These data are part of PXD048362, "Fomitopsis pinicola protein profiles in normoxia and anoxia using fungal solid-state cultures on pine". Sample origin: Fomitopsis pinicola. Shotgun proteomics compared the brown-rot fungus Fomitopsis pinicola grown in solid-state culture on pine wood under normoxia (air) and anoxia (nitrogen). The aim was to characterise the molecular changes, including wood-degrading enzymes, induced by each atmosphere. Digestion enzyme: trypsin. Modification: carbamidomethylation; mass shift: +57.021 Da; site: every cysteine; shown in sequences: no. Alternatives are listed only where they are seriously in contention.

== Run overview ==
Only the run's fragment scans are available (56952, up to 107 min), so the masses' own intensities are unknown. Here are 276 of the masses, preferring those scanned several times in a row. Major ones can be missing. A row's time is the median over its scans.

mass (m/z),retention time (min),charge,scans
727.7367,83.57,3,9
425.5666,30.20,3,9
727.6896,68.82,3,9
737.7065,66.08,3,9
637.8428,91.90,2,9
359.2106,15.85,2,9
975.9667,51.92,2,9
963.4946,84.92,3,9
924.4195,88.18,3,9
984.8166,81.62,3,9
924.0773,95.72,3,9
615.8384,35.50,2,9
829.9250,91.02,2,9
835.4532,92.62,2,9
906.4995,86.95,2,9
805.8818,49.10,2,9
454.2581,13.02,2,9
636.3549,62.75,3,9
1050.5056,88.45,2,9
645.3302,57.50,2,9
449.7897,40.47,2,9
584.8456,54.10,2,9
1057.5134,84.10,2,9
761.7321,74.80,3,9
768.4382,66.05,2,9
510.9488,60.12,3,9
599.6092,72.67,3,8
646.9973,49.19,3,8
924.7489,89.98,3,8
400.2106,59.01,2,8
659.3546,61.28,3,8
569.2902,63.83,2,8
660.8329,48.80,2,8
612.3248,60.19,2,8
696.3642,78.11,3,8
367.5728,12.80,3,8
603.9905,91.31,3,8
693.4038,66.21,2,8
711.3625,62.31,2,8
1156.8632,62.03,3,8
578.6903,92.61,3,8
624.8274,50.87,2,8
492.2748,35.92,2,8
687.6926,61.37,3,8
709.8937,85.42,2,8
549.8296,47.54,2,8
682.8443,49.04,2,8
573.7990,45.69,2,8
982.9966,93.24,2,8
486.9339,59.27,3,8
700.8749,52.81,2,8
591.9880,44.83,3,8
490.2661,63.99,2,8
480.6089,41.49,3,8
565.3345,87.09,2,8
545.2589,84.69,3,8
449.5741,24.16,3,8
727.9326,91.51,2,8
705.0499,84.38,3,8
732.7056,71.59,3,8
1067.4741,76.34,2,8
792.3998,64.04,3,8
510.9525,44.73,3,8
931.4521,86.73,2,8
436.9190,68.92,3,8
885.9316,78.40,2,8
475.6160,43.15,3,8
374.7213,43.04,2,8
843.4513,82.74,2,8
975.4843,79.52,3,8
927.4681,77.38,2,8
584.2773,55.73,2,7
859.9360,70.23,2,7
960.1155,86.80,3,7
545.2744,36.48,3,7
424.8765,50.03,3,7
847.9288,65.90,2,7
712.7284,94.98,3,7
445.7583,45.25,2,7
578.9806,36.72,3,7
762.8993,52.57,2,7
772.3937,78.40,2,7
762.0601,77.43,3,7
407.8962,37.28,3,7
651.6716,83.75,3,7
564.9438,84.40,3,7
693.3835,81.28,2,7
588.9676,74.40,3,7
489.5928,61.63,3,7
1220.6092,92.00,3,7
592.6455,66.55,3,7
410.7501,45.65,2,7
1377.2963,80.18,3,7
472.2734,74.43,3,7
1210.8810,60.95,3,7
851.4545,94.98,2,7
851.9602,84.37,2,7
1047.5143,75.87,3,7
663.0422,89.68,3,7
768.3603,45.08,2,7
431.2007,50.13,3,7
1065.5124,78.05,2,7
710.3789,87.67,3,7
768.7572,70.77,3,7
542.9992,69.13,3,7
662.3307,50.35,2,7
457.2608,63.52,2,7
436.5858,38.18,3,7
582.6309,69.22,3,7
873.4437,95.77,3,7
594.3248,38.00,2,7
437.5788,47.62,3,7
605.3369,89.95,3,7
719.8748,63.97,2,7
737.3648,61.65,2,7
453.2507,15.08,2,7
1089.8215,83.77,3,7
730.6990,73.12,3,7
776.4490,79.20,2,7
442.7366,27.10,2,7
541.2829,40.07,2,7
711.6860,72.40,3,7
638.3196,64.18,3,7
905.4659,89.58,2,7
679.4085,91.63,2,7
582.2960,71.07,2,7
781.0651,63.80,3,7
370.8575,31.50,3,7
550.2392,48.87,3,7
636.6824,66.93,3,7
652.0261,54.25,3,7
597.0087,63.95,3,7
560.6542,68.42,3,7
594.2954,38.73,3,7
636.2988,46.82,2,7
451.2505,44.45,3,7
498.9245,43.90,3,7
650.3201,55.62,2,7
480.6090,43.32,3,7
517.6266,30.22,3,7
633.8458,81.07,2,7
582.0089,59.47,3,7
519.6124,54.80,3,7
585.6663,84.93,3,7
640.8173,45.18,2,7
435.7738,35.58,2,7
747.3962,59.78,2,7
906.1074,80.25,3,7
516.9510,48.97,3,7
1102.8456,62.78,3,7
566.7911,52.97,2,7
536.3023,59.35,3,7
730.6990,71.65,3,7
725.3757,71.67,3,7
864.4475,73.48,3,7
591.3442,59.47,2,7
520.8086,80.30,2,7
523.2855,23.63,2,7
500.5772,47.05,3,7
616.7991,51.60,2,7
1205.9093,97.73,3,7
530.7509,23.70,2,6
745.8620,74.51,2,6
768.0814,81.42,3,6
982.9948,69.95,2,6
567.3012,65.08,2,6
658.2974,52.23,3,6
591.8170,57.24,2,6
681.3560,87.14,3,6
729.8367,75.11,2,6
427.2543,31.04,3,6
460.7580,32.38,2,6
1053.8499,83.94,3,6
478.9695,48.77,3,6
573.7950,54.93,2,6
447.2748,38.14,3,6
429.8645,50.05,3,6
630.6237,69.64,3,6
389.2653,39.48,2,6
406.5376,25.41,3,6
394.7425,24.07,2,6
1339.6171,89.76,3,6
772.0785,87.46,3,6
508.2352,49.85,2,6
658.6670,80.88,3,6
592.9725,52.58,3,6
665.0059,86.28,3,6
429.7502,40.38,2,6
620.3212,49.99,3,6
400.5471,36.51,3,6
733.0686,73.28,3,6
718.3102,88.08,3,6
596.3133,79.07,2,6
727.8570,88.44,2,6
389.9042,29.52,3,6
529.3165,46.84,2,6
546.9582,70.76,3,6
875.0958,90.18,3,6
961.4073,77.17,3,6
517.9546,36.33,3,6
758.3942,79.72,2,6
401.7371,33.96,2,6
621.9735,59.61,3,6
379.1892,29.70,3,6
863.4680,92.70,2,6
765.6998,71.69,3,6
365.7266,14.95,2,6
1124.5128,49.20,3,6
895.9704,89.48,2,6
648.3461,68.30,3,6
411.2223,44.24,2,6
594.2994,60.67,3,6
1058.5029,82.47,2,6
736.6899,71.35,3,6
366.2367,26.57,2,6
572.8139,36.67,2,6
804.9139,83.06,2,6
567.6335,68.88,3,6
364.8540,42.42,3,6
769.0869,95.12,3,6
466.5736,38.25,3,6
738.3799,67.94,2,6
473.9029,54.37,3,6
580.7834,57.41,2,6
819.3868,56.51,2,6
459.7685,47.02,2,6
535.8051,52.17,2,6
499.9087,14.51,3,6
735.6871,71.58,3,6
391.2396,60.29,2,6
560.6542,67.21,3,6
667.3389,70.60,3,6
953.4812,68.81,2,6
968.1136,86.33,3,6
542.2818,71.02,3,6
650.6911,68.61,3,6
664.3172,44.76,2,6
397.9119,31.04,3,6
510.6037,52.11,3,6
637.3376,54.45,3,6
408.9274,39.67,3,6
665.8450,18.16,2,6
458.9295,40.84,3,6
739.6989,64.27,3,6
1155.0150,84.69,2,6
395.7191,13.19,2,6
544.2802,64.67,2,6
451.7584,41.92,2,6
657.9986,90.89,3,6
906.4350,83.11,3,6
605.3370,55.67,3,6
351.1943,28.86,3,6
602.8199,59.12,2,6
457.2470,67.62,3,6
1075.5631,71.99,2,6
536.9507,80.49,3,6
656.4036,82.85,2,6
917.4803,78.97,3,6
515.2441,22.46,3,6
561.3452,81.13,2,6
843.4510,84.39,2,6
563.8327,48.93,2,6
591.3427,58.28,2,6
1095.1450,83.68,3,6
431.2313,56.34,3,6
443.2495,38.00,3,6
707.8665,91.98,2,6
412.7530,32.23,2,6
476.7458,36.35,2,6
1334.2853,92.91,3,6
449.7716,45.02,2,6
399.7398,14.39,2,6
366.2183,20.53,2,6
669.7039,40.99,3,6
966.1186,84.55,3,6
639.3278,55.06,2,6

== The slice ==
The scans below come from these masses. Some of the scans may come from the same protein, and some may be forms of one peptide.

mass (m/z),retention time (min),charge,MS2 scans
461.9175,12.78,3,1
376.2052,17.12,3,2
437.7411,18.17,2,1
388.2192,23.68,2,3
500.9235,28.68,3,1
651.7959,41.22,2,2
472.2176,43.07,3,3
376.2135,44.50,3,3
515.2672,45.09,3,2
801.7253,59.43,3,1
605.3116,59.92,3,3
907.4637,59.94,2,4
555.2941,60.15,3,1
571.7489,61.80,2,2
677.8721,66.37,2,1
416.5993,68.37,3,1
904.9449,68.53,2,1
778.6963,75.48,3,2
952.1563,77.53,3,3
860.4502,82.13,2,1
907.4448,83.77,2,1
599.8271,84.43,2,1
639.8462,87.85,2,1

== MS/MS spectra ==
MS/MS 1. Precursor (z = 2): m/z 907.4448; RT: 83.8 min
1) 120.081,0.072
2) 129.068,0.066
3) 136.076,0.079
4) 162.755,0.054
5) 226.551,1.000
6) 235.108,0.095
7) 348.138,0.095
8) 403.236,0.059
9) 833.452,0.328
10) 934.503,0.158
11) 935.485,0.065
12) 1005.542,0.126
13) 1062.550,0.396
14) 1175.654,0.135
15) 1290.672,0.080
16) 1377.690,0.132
Sequence: FSMASDLGATPITAEFR
Chance of being right: 99%
From: Heat shock protein 30 (FOMPIDRAFT_1023944, S8E579, Fomitopsis schrenkii)
Assignments: 120.081 -> imm. F, 235.108 -> b2+, 348.138 -> b3-H2O+, 833.452 -> y7+, 934.503 -> y8+, 1005.542 -> y9+, 1062.550 -> y10+, 1175.654 -> y11+, 1290.672 -> y12+, 1377.690 -> y13+

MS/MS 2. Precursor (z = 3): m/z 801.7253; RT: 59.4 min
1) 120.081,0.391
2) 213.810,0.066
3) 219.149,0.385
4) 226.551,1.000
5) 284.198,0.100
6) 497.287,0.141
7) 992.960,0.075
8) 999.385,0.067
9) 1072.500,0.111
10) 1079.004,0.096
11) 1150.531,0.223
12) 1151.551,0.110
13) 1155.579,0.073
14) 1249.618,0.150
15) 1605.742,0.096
Sequence: FVDGPAVISMHVGEATTGQTTER
Chance of being right: 60%
From: ASST-domain-containing protein (FOMPIDRAFT_155053, S8F2R9, Fomitopsis schrenkii), if the peptide is right
Assignments: 120.081 -> imm. F, 219.149 -> a2+, 284.198 -> int AVI, 1079.004 -> y21++, 1150.531 -> y11+, 1249.618 -> y12+

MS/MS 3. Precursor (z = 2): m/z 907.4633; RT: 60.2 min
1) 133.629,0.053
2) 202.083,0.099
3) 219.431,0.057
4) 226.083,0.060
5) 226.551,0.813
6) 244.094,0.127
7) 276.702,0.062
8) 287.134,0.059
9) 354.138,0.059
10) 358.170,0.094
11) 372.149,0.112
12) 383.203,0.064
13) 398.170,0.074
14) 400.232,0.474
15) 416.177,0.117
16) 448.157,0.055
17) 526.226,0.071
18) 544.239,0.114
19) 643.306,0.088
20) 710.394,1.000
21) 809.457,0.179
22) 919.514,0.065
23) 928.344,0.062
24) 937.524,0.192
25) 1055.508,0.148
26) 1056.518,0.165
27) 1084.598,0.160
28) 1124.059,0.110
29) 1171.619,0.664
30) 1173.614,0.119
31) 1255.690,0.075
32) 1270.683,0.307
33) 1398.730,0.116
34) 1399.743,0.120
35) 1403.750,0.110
Sequence: TANEQVSFQVPNVPAGR
Chance of being right: 99%
From: Yeast cell wall synthesis Kre9/Knh1-like N-terminal domain-containing protein (FOMPIDRAFT_1025419, S8DSU7, Fomitopsis schrenkii)
Assignments: 226.083 -> int NE-H2O, 244.094 -> int NE, 287.134 -> b3+, 354.138 -> int NEQ-H2O, 372.149 -> int NEQ, 383.203 -> y4-NH3+, 398.170 -> b4-H2O+, 400.232 -> y4+, 416.177 -> b4+, 526.226 -> b5-H2O+, 544.239 -> b5+, 643.306 -> b6+, 710.394 -> y7+, 809.457 -> y8+, 937.524 -> y9+, 1084.598 -> y10+, 1171.619 -> y11+, 1270.683 -> y12+, 1398.730 -> y13+, 1399.743 -> y13+ iso1

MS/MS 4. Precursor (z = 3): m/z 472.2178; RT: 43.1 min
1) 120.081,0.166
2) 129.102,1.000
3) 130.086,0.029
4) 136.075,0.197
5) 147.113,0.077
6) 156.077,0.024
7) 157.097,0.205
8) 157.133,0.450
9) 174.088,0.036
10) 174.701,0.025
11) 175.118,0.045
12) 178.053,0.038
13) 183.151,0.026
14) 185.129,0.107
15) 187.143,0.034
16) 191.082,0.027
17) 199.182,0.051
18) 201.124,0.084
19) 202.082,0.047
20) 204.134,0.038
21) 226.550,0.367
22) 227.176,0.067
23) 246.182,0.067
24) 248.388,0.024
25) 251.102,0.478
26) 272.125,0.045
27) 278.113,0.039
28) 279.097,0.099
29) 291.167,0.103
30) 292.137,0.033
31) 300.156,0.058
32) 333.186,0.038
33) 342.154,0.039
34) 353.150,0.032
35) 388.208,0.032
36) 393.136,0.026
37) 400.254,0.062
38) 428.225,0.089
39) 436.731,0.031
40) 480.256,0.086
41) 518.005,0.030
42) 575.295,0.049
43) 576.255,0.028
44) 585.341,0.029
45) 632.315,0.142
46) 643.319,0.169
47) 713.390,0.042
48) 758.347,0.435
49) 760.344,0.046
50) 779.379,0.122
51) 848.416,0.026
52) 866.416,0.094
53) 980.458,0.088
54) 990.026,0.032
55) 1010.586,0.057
Sequence: GVDYNSFGFHSGK
Chance of being right: 99%
From: Heat shock protein 30 (FOMPIDRAFT_1023944, S8E579, Fomitopsis schrenkii)
Assignments: 120.081 -> imm. F, 129.102 -> a2+, 130.086 -> y1-NH3+, 136.075 -> imm. Y, 147.113 -> y1+, 157.097 -> b2+, 174.088 -> int NS-CO, 202.082 -> int NS, 204.134 -> y2+, 251.102 -> int DY-CO, 272.125 -> b3+, 278.113 -> int YN, 279.097 -> int DY, 291.167 -> y3+, 342.154 -> int GFH, 428.225 -> y4+, 575.295 -> y5+, 632.315 -> y6+, 779.379 -> y7+, 866.416 -> y8+, 980.458 -> y9+
Likely co-fragmented peptide: AIDYFTGR (2+), giving 175.118 -> y1+, 185.129 -> b2+, 300.156 -> b3+, 333.186 -> y3+, 480.256 -> y4+, 643.319 -> y5+, 758.347 -> y6+

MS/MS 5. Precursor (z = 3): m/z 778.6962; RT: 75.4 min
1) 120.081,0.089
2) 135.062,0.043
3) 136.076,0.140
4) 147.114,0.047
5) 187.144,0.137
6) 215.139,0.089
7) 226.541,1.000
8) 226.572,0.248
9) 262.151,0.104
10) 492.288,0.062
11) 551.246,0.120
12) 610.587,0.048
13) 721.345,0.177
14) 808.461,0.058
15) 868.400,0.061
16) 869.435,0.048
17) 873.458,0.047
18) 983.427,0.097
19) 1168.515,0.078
Sequence: TITTASEVAEYGQDFGLSSDSR
Chance of being right: 90%
From: Cytolysin (FOMPIDRAFT_82673, S8E2V8, Fomitopsis schrenkii)
Assignments: 120.081 -> imm. F, 136.076 -> imm. Y, 187.144 -> a2+, 215.139 -> b2+, 262.151 -> y2+, 551.246 -> y5+, 721.345 -> y7+, 868.400 -> y8+, 983.427 -> y9+, 1168.515 -> y11+

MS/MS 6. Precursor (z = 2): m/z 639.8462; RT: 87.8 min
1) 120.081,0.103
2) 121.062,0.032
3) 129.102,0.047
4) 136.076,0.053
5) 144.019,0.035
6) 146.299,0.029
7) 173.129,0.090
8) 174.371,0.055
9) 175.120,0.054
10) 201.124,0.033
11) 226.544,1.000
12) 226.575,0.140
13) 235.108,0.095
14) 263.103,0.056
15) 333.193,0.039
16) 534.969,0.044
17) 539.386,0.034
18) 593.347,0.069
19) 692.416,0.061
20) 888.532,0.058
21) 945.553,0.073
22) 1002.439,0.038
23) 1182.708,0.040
Sequence: DFAGPVVFLASR
Chance of being right: 99%
From: NAD-binding protein (FOMPIDRAFT_128449, S8EAW5, Fomitopsis schrenkii)
Assignments: 120.081 -> imm. F, 175.120 -> y1+, 235.108 -> a2+, 263.103 -> b2+, 333.193 -> y3+, 593.347 -> y5+, 692.416 -> y6+, 888.532 -> y8+, 945.553 -> y9+

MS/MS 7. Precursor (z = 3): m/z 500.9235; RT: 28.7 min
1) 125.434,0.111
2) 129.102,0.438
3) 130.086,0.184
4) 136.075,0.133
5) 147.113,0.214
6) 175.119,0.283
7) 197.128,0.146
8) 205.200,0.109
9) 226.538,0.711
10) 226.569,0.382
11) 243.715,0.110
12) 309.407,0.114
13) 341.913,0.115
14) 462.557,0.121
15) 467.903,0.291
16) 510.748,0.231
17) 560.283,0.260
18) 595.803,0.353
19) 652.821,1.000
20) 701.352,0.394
Sequence: VPNAVSRDETAWR
Chance of being right: 99%
From: Cytolysin (FOMPIDRAFT_82673, S8E2V8, Fomitopsis schrenkii)
Assignments: 175.119 -> y1+, 197.128 -> b2+, 467.903 -> y12+++, 510.748 -> y8++, 560.283 -> y9++, 595.803 -> y10++, 652.821 -> y11++, 701.352 -> y12++

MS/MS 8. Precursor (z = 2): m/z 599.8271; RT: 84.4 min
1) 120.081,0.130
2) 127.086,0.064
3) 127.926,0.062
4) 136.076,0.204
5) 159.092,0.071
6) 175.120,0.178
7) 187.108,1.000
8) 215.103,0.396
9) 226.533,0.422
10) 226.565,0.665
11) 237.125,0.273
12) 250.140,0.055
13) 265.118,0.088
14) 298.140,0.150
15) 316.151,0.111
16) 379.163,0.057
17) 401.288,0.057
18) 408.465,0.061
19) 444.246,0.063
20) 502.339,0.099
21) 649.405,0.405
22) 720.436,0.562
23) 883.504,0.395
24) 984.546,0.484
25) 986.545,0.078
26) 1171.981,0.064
Sequence: unidentified

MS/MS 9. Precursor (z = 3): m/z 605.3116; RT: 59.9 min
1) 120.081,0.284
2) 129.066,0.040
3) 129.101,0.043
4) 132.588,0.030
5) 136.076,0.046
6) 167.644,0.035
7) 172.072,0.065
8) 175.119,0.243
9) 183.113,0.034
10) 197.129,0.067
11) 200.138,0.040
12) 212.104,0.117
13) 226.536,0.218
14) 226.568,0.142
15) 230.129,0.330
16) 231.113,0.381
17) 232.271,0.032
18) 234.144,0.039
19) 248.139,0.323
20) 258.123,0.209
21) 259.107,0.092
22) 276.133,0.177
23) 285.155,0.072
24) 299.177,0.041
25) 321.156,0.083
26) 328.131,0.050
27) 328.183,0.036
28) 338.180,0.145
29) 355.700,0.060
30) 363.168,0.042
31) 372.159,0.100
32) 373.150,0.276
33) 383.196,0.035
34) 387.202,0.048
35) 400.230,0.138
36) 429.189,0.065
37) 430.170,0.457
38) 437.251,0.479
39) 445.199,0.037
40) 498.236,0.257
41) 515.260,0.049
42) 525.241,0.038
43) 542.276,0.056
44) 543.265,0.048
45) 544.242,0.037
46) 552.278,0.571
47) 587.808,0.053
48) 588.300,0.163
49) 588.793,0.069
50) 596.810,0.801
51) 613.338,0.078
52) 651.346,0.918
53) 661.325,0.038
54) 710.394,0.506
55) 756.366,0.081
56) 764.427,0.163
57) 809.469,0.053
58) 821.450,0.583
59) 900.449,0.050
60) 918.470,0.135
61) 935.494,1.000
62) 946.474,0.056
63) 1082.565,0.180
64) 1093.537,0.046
The same neutral mass as scan 3, at another charge and at about the same time. Recurring here: scan 3's y4+, y7+ and y8+.
Sequence: TANEQVSFQVPNVPAGR
Chance of being right: 90%
From: Yeast cell wall synthesis Kre9/Knh1-like N-terminal domain-containing protein (FOMPIDRAFT_1025419, S8DSU7, Fomitopsis schrenkii)
Assignments: 120.081 -> imm. F, 175.119 -> y1+, 355.700 -> y7++, 400.230 -> y4+, 613.338 -> y6+, 710.394 -> y7+, 809.469 -> y8+
Likely co-fragmented peptide: QFNGLVDVYR (2+), giving 276.133 -> b2+, 338.180 -> y2+, 437.251 -> y3+, 552.278 -> y4+, 651.346 -> y5+, 764.427 -> y6+, 821.450 -> y7+, 935.494 -> y8+, 1082.565 -> y9+

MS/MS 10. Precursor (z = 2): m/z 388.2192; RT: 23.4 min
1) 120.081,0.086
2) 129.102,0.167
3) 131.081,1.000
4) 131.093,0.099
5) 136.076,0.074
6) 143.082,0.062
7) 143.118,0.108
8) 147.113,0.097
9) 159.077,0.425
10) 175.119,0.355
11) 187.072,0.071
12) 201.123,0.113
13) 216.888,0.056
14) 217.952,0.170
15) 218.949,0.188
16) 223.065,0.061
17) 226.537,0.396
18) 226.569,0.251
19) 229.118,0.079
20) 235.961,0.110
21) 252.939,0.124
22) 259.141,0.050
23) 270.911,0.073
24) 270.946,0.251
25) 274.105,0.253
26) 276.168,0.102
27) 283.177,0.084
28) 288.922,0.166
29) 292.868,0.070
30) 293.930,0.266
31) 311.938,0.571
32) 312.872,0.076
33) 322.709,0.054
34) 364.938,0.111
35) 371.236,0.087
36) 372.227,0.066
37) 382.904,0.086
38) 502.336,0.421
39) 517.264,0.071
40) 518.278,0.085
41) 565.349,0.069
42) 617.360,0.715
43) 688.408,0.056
Sequence: SADILTR
Chance of being right: 98%
From: Uncharacterized protein (FOMPIDRAFT_1123433, S8FNU8, Fomitopsis schrenkii)
Assignments: 131.081 -> a2+, 159.077 -> b2+, 175.119 -> y1+, 187.072 -> int AD, 201.123 -> int DI-CO, 229.118 -> int DI, 259.141 -> y2-NH3+, 274.105 -> b3+, 276.168 -> y2+, 371.236 -> y3-H2O+, 372.227 -> y3-NH3+, 502.336 -> y4+, 617.360 -> y5+, 688.408 -> y6+

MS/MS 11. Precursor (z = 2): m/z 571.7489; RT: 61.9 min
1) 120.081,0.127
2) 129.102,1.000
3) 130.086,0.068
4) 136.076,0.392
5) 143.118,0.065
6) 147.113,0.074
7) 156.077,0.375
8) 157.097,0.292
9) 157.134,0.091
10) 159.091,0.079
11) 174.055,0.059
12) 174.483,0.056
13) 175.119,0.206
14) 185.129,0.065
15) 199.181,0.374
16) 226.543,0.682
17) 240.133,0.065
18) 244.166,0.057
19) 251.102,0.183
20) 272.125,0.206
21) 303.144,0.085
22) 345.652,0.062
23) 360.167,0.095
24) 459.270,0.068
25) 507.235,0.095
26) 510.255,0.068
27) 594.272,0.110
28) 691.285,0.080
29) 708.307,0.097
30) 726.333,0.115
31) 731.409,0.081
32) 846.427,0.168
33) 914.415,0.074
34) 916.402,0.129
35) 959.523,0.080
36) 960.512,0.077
Relative to scan 4, this peptide measures about 272.15 Da lighter. Shared peaks include that scan's b2+ and b3+. Moved by the same mass: scan 4's y4+ to 156.077 (y1+ here), y5+ to 303.144 (y2+ here), y6+ to 360.167 (y3+ here), y7+ to 507.235 (y4+ here), y8+ to 594.272 (y5+ here).
Sequence: GVDYNSFGFH
Chance of being right: 99%
From: Heat shock protein 30 (FOMPIDRAFT_1023944, S8E579, Fomitopsis schrenkii)
Assignments: 120.081 -> imm. F, 129.102 -> a2+, 136.076 -> imm. Y, 156.077 -> y1+, 157.097 -> b2+, 272.125 -> b3+, 303.144 -> y2+, 345.652 -> y6-H2O++, 360.167 -> y3+, 507.235 -> y4+, 594.272 -> y5+, 691.285 -> y6-NH3+, 708.307 -> y6+

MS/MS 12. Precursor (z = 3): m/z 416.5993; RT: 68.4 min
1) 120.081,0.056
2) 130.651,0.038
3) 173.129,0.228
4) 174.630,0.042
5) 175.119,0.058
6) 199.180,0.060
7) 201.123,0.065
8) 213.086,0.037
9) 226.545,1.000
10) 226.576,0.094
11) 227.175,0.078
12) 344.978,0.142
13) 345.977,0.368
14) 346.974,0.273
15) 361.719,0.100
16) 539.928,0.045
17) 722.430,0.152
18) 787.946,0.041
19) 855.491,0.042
Sequence: SLLLVPHILSR
Chance of being right: 90%
From: Uncharacterized protein (FOMPIDRAFT_1123433, S8FNU8, Fomitopsis schrenkii)
Assignments: 173.129 -> a2+, 175.119 -> y1+, 201.123 -> b2+, 361.719 -> y6++, 722.430 -> y6+

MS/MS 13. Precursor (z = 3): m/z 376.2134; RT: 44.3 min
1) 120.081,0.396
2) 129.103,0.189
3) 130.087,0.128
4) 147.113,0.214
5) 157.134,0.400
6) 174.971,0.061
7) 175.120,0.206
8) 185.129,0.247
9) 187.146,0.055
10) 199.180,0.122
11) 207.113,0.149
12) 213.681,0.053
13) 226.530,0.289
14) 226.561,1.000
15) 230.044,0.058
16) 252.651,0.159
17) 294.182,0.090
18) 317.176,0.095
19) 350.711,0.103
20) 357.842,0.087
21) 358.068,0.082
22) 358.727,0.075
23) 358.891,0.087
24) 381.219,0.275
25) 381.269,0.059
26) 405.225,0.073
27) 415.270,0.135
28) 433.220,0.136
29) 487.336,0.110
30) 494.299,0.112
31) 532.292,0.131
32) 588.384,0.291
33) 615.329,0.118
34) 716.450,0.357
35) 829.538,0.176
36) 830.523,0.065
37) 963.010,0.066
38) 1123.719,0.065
Sequence: FREVTLSFK
Chance of being right: 99%
From: ABC transporter domain-containing protein (FOMPIDRAFT_59048, S8FIS7, Fomitopsis schrenkii)
Assignments: 120.081 -> imm. F, 129.103 -> y1-H2O+, 130.087 -> y1-NH3+, 147.113 -> y1+, 294.182 -> y2+, 317.176 -> b5++, 381.219 -> y3+, 405.225 -> a3+, 433.220 -> b3+, 494.299 -> y4+, 532.292 -> b4+, 615.329 -> b5-H2O+

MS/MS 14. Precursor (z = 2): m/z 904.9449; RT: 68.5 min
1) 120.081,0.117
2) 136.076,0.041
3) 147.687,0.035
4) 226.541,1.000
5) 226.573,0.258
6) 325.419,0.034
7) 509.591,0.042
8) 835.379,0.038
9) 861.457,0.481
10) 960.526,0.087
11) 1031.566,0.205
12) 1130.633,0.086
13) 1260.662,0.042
Sequence: DGFETEVAVPQAQYVR
Chance of being right: 90%
From: ASST-domain-containing protein (FOMPIDRAFT_155053, S8F2R9, Fomitopsis schrenkii)
Assignments: 120.081 -> imm. F, 136.076 -> imm. Y, 861.457 -> y7+, 960.526 -> y8+, 1031.566 -> y9+, 1130.633 -> y10+

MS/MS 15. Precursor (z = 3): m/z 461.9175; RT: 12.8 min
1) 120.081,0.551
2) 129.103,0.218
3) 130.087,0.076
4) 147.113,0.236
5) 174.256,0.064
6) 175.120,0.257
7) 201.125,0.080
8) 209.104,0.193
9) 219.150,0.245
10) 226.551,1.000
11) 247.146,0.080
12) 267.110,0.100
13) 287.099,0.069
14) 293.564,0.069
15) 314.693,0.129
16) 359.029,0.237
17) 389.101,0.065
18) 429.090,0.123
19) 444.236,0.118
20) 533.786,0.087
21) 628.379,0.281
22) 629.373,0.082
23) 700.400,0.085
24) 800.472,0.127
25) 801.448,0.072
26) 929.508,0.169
Sequence: FVAHETAPVREK
Chance of being right: 99%
From: Heat shock protein 30 (FOMPIDRAFT_1023944, S8E579, Fomitopsis schrenkii)
Assignments: 120.081 -> imm. F, 129.103 -> y1-H2O+, 130.087 -> y1-NH3+, 147.113 -> y1+, 209.104 -> int AH, 219.150 -> a2+, 247.146 -> b2+, 267.110 -> int HE, 314.693 -> y5++, 533.786 -> y9++, 628.379 -> y5+, 800.472 -> y7+, 929.508 -> y8+

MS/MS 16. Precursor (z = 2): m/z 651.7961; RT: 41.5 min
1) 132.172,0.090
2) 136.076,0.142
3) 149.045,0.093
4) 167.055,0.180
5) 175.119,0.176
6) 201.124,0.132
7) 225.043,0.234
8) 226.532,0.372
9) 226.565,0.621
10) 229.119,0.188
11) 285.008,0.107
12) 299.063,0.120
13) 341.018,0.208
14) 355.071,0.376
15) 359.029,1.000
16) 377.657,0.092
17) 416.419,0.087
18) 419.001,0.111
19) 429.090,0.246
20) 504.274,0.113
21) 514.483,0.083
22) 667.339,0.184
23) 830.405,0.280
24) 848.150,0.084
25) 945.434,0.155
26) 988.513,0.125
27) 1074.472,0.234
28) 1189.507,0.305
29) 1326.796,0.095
Sequence: IDEDYYTVER
Chance of being right: 99%
From: Uncharacterized protein (FOMPIDRAFT_1123433, S8FNU8, Fomitopsis schrenkii)
Assignments: 136.076 -> imm. Y, 175.119 -> y1+, 201.124 -> a2+, 229.119 -> b2+, 504.274 -> y4+, 667.339 -> y5+, 830.405 -> y6+, 945.434 -> y7+, 1074.472 -> y8+, 1189.507 -> y9+

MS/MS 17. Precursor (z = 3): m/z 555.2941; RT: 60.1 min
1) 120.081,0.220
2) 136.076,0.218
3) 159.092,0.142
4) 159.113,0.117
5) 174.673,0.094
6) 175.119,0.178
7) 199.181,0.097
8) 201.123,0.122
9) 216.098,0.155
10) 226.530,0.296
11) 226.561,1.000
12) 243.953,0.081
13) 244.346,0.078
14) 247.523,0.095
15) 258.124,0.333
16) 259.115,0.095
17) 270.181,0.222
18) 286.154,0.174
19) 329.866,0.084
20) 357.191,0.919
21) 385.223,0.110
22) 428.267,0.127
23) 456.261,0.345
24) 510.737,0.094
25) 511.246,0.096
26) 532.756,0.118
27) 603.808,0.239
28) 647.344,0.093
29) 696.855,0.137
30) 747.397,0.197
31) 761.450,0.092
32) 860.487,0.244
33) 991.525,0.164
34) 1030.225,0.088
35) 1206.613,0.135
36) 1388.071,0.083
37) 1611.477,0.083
Sequence: GTLSVSQMLDSKLER
Chance of being right: 90%
From: ABC transporter domain-containing protein (FOMPIDRAFT_59048, S8FIS7, Fomitopsis schrenkii)
Assignments: 175.119 -> y1+, 286.154 -> y2-H2O+, 603.808 -> y10++, 696.855 -> y12++, 747.397 -> y6+, 860.487 -> y7+, 991.525 -> y8+, 1206.613 -> y10+

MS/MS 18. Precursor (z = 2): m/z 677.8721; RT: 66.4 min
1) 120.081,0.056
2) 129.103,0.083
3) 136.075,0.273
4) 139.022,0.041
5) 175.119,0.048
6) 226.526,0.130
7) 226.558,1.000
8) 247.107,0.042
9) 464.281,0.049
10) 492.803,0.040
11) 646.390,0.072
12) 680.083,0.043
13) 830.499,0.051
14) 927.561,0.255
Sequence: YTYPALITASVR
Chance of being right: 90%
From: Vacuolar protein sorting-associated protein 35 (FOMPIDRAFT_1025930, S8DP57, Fomitopsis schrenkii)
Assignments: 136.075 -> imm. Y, 175.119 -> y1+, 247.107 -> b2-H2O+, 464.281 -> y9++, 646.390 -> y6+, 830.499 -> y8+, 927.561 -> y9+

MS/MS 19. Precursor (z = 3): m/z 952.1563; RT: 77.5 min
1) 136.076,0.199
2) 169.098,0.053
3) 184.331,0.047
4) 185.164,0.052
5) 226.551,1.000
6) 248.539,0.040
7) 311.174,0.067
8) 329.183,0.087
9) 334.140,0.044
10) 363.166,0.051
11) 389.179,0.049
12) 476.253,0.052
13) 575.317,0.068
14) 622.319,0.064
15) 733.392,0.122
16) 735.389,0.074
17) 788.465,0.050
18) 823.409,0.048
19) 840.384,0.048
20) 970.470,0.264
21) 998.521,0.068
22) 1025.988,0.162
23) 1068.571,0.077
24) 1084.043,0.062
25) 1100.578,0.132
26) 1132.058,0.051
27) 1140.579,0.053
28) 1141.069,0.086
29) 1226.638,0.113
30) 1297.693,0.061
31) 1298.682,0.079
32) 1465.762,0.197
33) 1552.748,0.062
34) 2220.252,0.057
Sequence: LSQFVIVQPYQQEGHGSALYSAIYR
Chance of being right: 90%
From: Histone acetyltransferase type B catalytic subunit (FOMPIDRAFT_1037478, S8FAF4, Fomitopsis schrenkii)
Assignments: 136.076 -> imm. Y, 311.174 -> b3-H2O+, 329.183 -> b3+, 363.166 -> int SQF, 476.253 -> b4+, 575.317 -> b5+, 970.470 -> y17++, 1025.988 -> y18-NH3++, 1084.043 -> y19++, 1100.578 -> y10+, 1132.058 -> y20-NH3++, 1140.579 -> y20++

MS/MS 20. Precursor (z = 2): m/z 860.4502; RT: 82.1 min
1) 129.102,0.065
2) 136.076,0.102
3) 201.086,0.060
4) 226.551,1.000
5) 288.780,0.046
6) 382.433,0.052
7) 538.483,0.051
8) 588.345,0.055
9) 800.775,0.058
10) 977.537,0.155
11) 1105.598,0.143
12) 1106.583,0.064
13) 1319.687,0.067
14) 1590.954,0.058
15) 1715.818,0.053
Sequence: AESLDVQFELLQTAR
Chance of being right: 90%
From: Vacuolar protein sorting-associated protein 35 (FOMPIDRAFT_1025930, S8DP57, Fomitopsis schrenkii)
Assignments: 201.086 -> b2+, 588.345 -> y5+, 977.537 -> y8+, 1105.598 -> y9+, 1319.687 -> y11+

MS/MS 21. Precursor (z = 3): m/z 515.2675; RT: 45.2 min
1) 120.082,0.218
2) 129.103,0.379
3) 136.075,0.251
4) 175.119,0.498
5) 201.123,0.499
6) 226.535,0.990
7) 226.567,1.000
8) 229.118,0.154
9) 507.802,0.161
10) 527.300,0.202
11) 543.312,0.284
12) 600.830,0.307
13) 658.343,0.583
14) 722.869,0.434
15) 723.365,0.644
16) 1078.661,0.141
Sequence: VEDDAIAFRPPGTR
Chance of being right: 99%
From: Histone acetyltransferase type B catalytic subunit (FOMPIDRAFT_1037478, S8FAF4, Fomitopsis schrenkii)
Assignments: 120.082 -> imm. F, 175.119 -> y1+, 201.123 -> a2+, 229.118 -> b2+, 507.802 -> y9++, 527.300 -> y5+, 543.312 -> y10++, 600.830 -> y11++, 658.343 -> y12++, 722.869 -> y13++, 723.365 -> y13++ iso1

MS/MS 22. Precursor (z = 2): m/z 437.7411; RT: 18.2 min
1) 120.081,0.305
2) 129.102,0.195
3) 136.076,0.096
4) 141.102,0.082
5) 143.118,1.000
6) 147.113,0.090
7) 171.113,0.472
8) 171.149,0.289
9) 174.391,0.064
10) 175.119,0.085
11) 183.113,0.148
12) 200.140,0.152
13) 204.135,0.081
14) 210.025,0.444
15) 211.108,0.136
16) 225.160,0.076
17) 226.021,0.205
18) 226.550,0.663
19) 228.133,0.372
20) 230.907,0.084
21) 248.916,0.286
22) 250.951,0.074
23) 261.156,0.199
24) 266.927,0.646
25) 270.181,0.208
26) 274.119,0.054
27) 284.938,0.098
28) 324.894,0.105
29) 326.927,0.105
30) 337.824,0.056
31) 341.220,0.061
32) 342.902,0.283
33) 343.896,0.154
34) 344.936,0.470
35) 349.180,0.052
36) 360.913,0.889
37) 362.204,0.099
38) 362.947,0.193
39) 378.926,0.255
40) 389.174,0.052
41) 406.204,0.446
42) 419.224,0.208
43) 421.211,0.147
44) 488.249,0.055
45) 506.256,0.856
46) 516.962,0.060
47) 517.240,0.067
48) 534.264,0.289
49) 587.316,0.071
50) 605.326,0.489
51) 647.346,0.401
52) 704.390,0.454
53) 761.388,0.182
Sequence: LNLQGSSR
Chance of being right: 99%
From: Cytolysin (FOMPIDRAFT_82673, S8E2V8, Fomitopsis schrenkii)
Assignments: 175.119 -> y1+, 200.140 -> a2+, 211.108 -> b2-NH3+, 228.133 -> b2+, 341.220 -> b3+, 349.180 -> y3+, 389.174 -> y4-NH3+, 406.204 -> y4+, 517.240 -> y5-NH3+, 534.264 -> y5+, 647.346 -> y6+, 761.388 -> y7+
Likely co-fragmented peptide: GIVVSGTGGK (2+), giving 147.113 -> y1+, 171.113 -> b2+, 204.135 -> y2+, 261.156 -> y3+, 270.181 -> b3+, 362.204 -> y4+, 419.224 -> y5+, 506.256 -> y6+, 605.326 -> y7+, 704.390 -> y8+

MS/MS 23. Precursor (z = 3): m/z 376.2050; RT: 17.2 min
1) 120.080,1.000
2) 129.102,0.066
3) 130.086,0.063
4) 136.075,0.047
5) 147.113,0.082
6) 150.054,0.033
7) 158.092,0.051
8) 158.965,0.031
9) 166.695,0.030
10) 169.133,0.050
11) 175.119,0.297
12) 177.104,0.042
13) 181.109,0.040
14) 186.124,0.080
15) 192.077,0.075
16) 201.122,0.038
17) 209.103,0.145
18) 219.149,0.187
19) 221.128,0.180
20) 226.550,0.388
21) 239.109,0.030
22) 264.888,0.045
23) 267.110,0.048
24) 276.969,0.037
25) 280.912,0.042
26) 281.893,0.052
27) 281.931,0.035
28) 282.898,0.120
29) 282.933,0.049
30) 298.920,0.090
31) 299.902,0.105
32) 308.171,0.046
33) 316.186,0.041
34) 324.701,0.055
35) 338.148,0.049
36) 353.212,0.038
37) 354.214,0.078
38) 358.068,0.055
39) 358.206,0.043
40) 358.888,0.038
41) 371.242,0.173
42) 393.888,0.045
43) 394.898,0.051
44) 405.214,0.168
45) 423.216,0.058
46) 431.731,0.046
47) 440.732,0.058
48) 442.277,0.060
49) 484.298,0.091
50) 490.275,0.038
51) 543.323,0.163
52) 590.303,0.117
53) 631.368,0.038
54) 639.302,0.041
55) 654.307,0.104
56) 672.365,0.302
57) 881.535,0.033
Compared with scan 15, the neutral mass is about 257.14 Da lighter. Moved by the same mass, divided by the ion's charge: scan 15's y5+ to 371.242 (y3+ here), y5++ to 186.124 (y3++ here), y7+ to 543.323 (y5+ here), y8+ to 672.365 (y6+ here), y9++ to 405.214 (y7++ here).
Sequence: FVAHETAPVR
Chance of being right: 99%
From: Heat shock protein 30 (FOMPIDRAFT_1023944, S8E579, Fomitopsis schrenkii)
Assignments: 120.080 -> imm. F, 158.092 -> y1-NH3+, 175.119 -> y1+, 181.109 -> int AH-CO, 186.124 -> y3++, 209.103 -> int AH, 219.149 -> a2+, 267.110 -> int HE, 308.171 -> int VAH, 338.148 -> int AHE, 354.214 -> y3-NH3+, 371.242 -> y3+, 405.214 -> y7++, 431.731 -> y8-H2O++, 440.732 -> y8++, 442.277 -> y4+, 490.275 -> y9++, 543.323 -> y5+, 672.365 -> y6+

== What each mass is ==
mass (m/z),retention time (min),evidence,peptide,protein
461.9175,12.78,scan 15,FVAHETAPVREK,Heat shock protein 30 (S8E579)
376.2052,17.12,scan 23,FVAHETAPVR,Heat shock protein 30 (S8E579)
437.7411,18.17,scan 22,LNLQGSSR,Cytolysin (S8E2V8)
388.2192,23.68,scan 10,SADILTR,Uncharacterized protein (S8FNU8)
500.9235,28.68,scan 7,VPNAVSRDETAWR,Cytolysin (S8E2V8)
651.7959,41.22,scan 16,IDEDYYTVER,Uncharacterized protein (S8FNU8)
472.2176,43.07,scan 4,GVDYNSFGFHSGK,Heat shock protein 30 (S8E579)
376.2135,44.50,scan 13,FREVTLSFK,ABC transporter domain-containing protein (S8FIS7)
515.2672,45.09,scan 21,VEDDAIAFRPPGTR,Histone acetyltransferase type B catalytic subunit (S8FAF4)
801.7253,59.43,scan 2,FVDGPAVISMHVGEATTGQTTER (uncertain),"ASST-domain-containing protein (S8F2R9), if the peptide is right"
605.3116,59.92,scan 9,TANEQVSFQVPNVPAGR,Yeast cell wall synthesis Kre9/Knh1-like N-terminal domain-containing protein (S8DSU7)
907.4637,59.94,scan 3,TANEQVSFQVPNVPAGR,Yeast cell wall synthesis Kre9/Knh1-like N-terminal domain-containing protein (S8DSU7)
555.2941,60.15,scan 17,GTLSVSQMLDSKLER,ABC transporter domain-containing protein (S8FIS7)
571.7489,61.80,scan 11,GVDYNSFGFH,Heat shock protein 30 (S8E579)
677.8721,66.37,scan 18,YTYPALITASVR,Vacuolar protein sorting-associated protein 35 (S8DP57)
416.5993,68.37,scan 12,SLLLVPHILSR,Uncharacterized protein (S8FNU8)
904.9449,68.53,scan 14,DGFETEVAVPQAQYVR,ASST-domain-containing protein (S8F2R9)
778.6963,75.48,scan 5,TITTASEVAEYGQDFGLSSDSR,Cytolysin (S8E2V8)
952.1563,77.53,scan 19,LSQFVIVQPYQQEGHGSALYSAIYR,Histone acetyltransferase type B catalytic subunit (S8FAF4)
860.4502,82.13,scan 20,AESLDVQFELLQTAR,Vacuolar protein sorting-associated protein 35 (S8DP57)
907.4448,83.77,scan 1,FSMASDLGATPITAEFR,Heat shock protein 30 (S8E579)
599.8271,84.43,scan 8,unassigned,-
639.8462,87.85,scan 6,DFAGPVVFLASR,NAD-binding protein (S8EAW5)

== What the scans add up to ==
- Scans 1, 4, 11, 15 and 23: 5 peptides of Heat shock protein 30 (FOMPIDRAFT_1023944, S8E579, Fomitopsis schrenkii). These scans cover residues 71-87 and 243-267 of its 285 residues.
- Scans 5, 7 and 22: 3 peptides of Cytolysin (FOMPIDRAFT_82673, S8E2V8, Fomitopsis schrenkii). These scans cover residues 67-79, 168-189 and 218-225 of its 290 residues.
- Scans 10, 12 and 16: 3 peptides of Uncharacterized protein (FOMPIDRAFT_1123433, S8FNU8, Fomitopsis schrenkii). These scans cover residues 143-153, 177-183 and 522-531 of its 572 residues.
- Scans 13 and 17: 2 peptides of ABC transporter domain-containing protein (FOMPIDRAFT_59048, S8FIS7, Fomitopsis schrenkii). These scans cover residues 37-51 and 181-189 of its 346 residues.
- Scans 18 and 20: 2 peptides of Vacuolar protein sorting-associated protein 35 (FOMPIDRAFT_1025930, S8DP57, Fomitopsis schrenkii). These scans cover residues 617-631 and 643-654 of its 964 residues.
- Scans 19 and 21: 2 peptides of Histone acetyltransferase type B catalytic subunit (FOMPIDRAFT_1037478, S8FAF4, Fomitopsis schrenkii). These scans cover residues 115-128 and 239-263 of its 497 residues.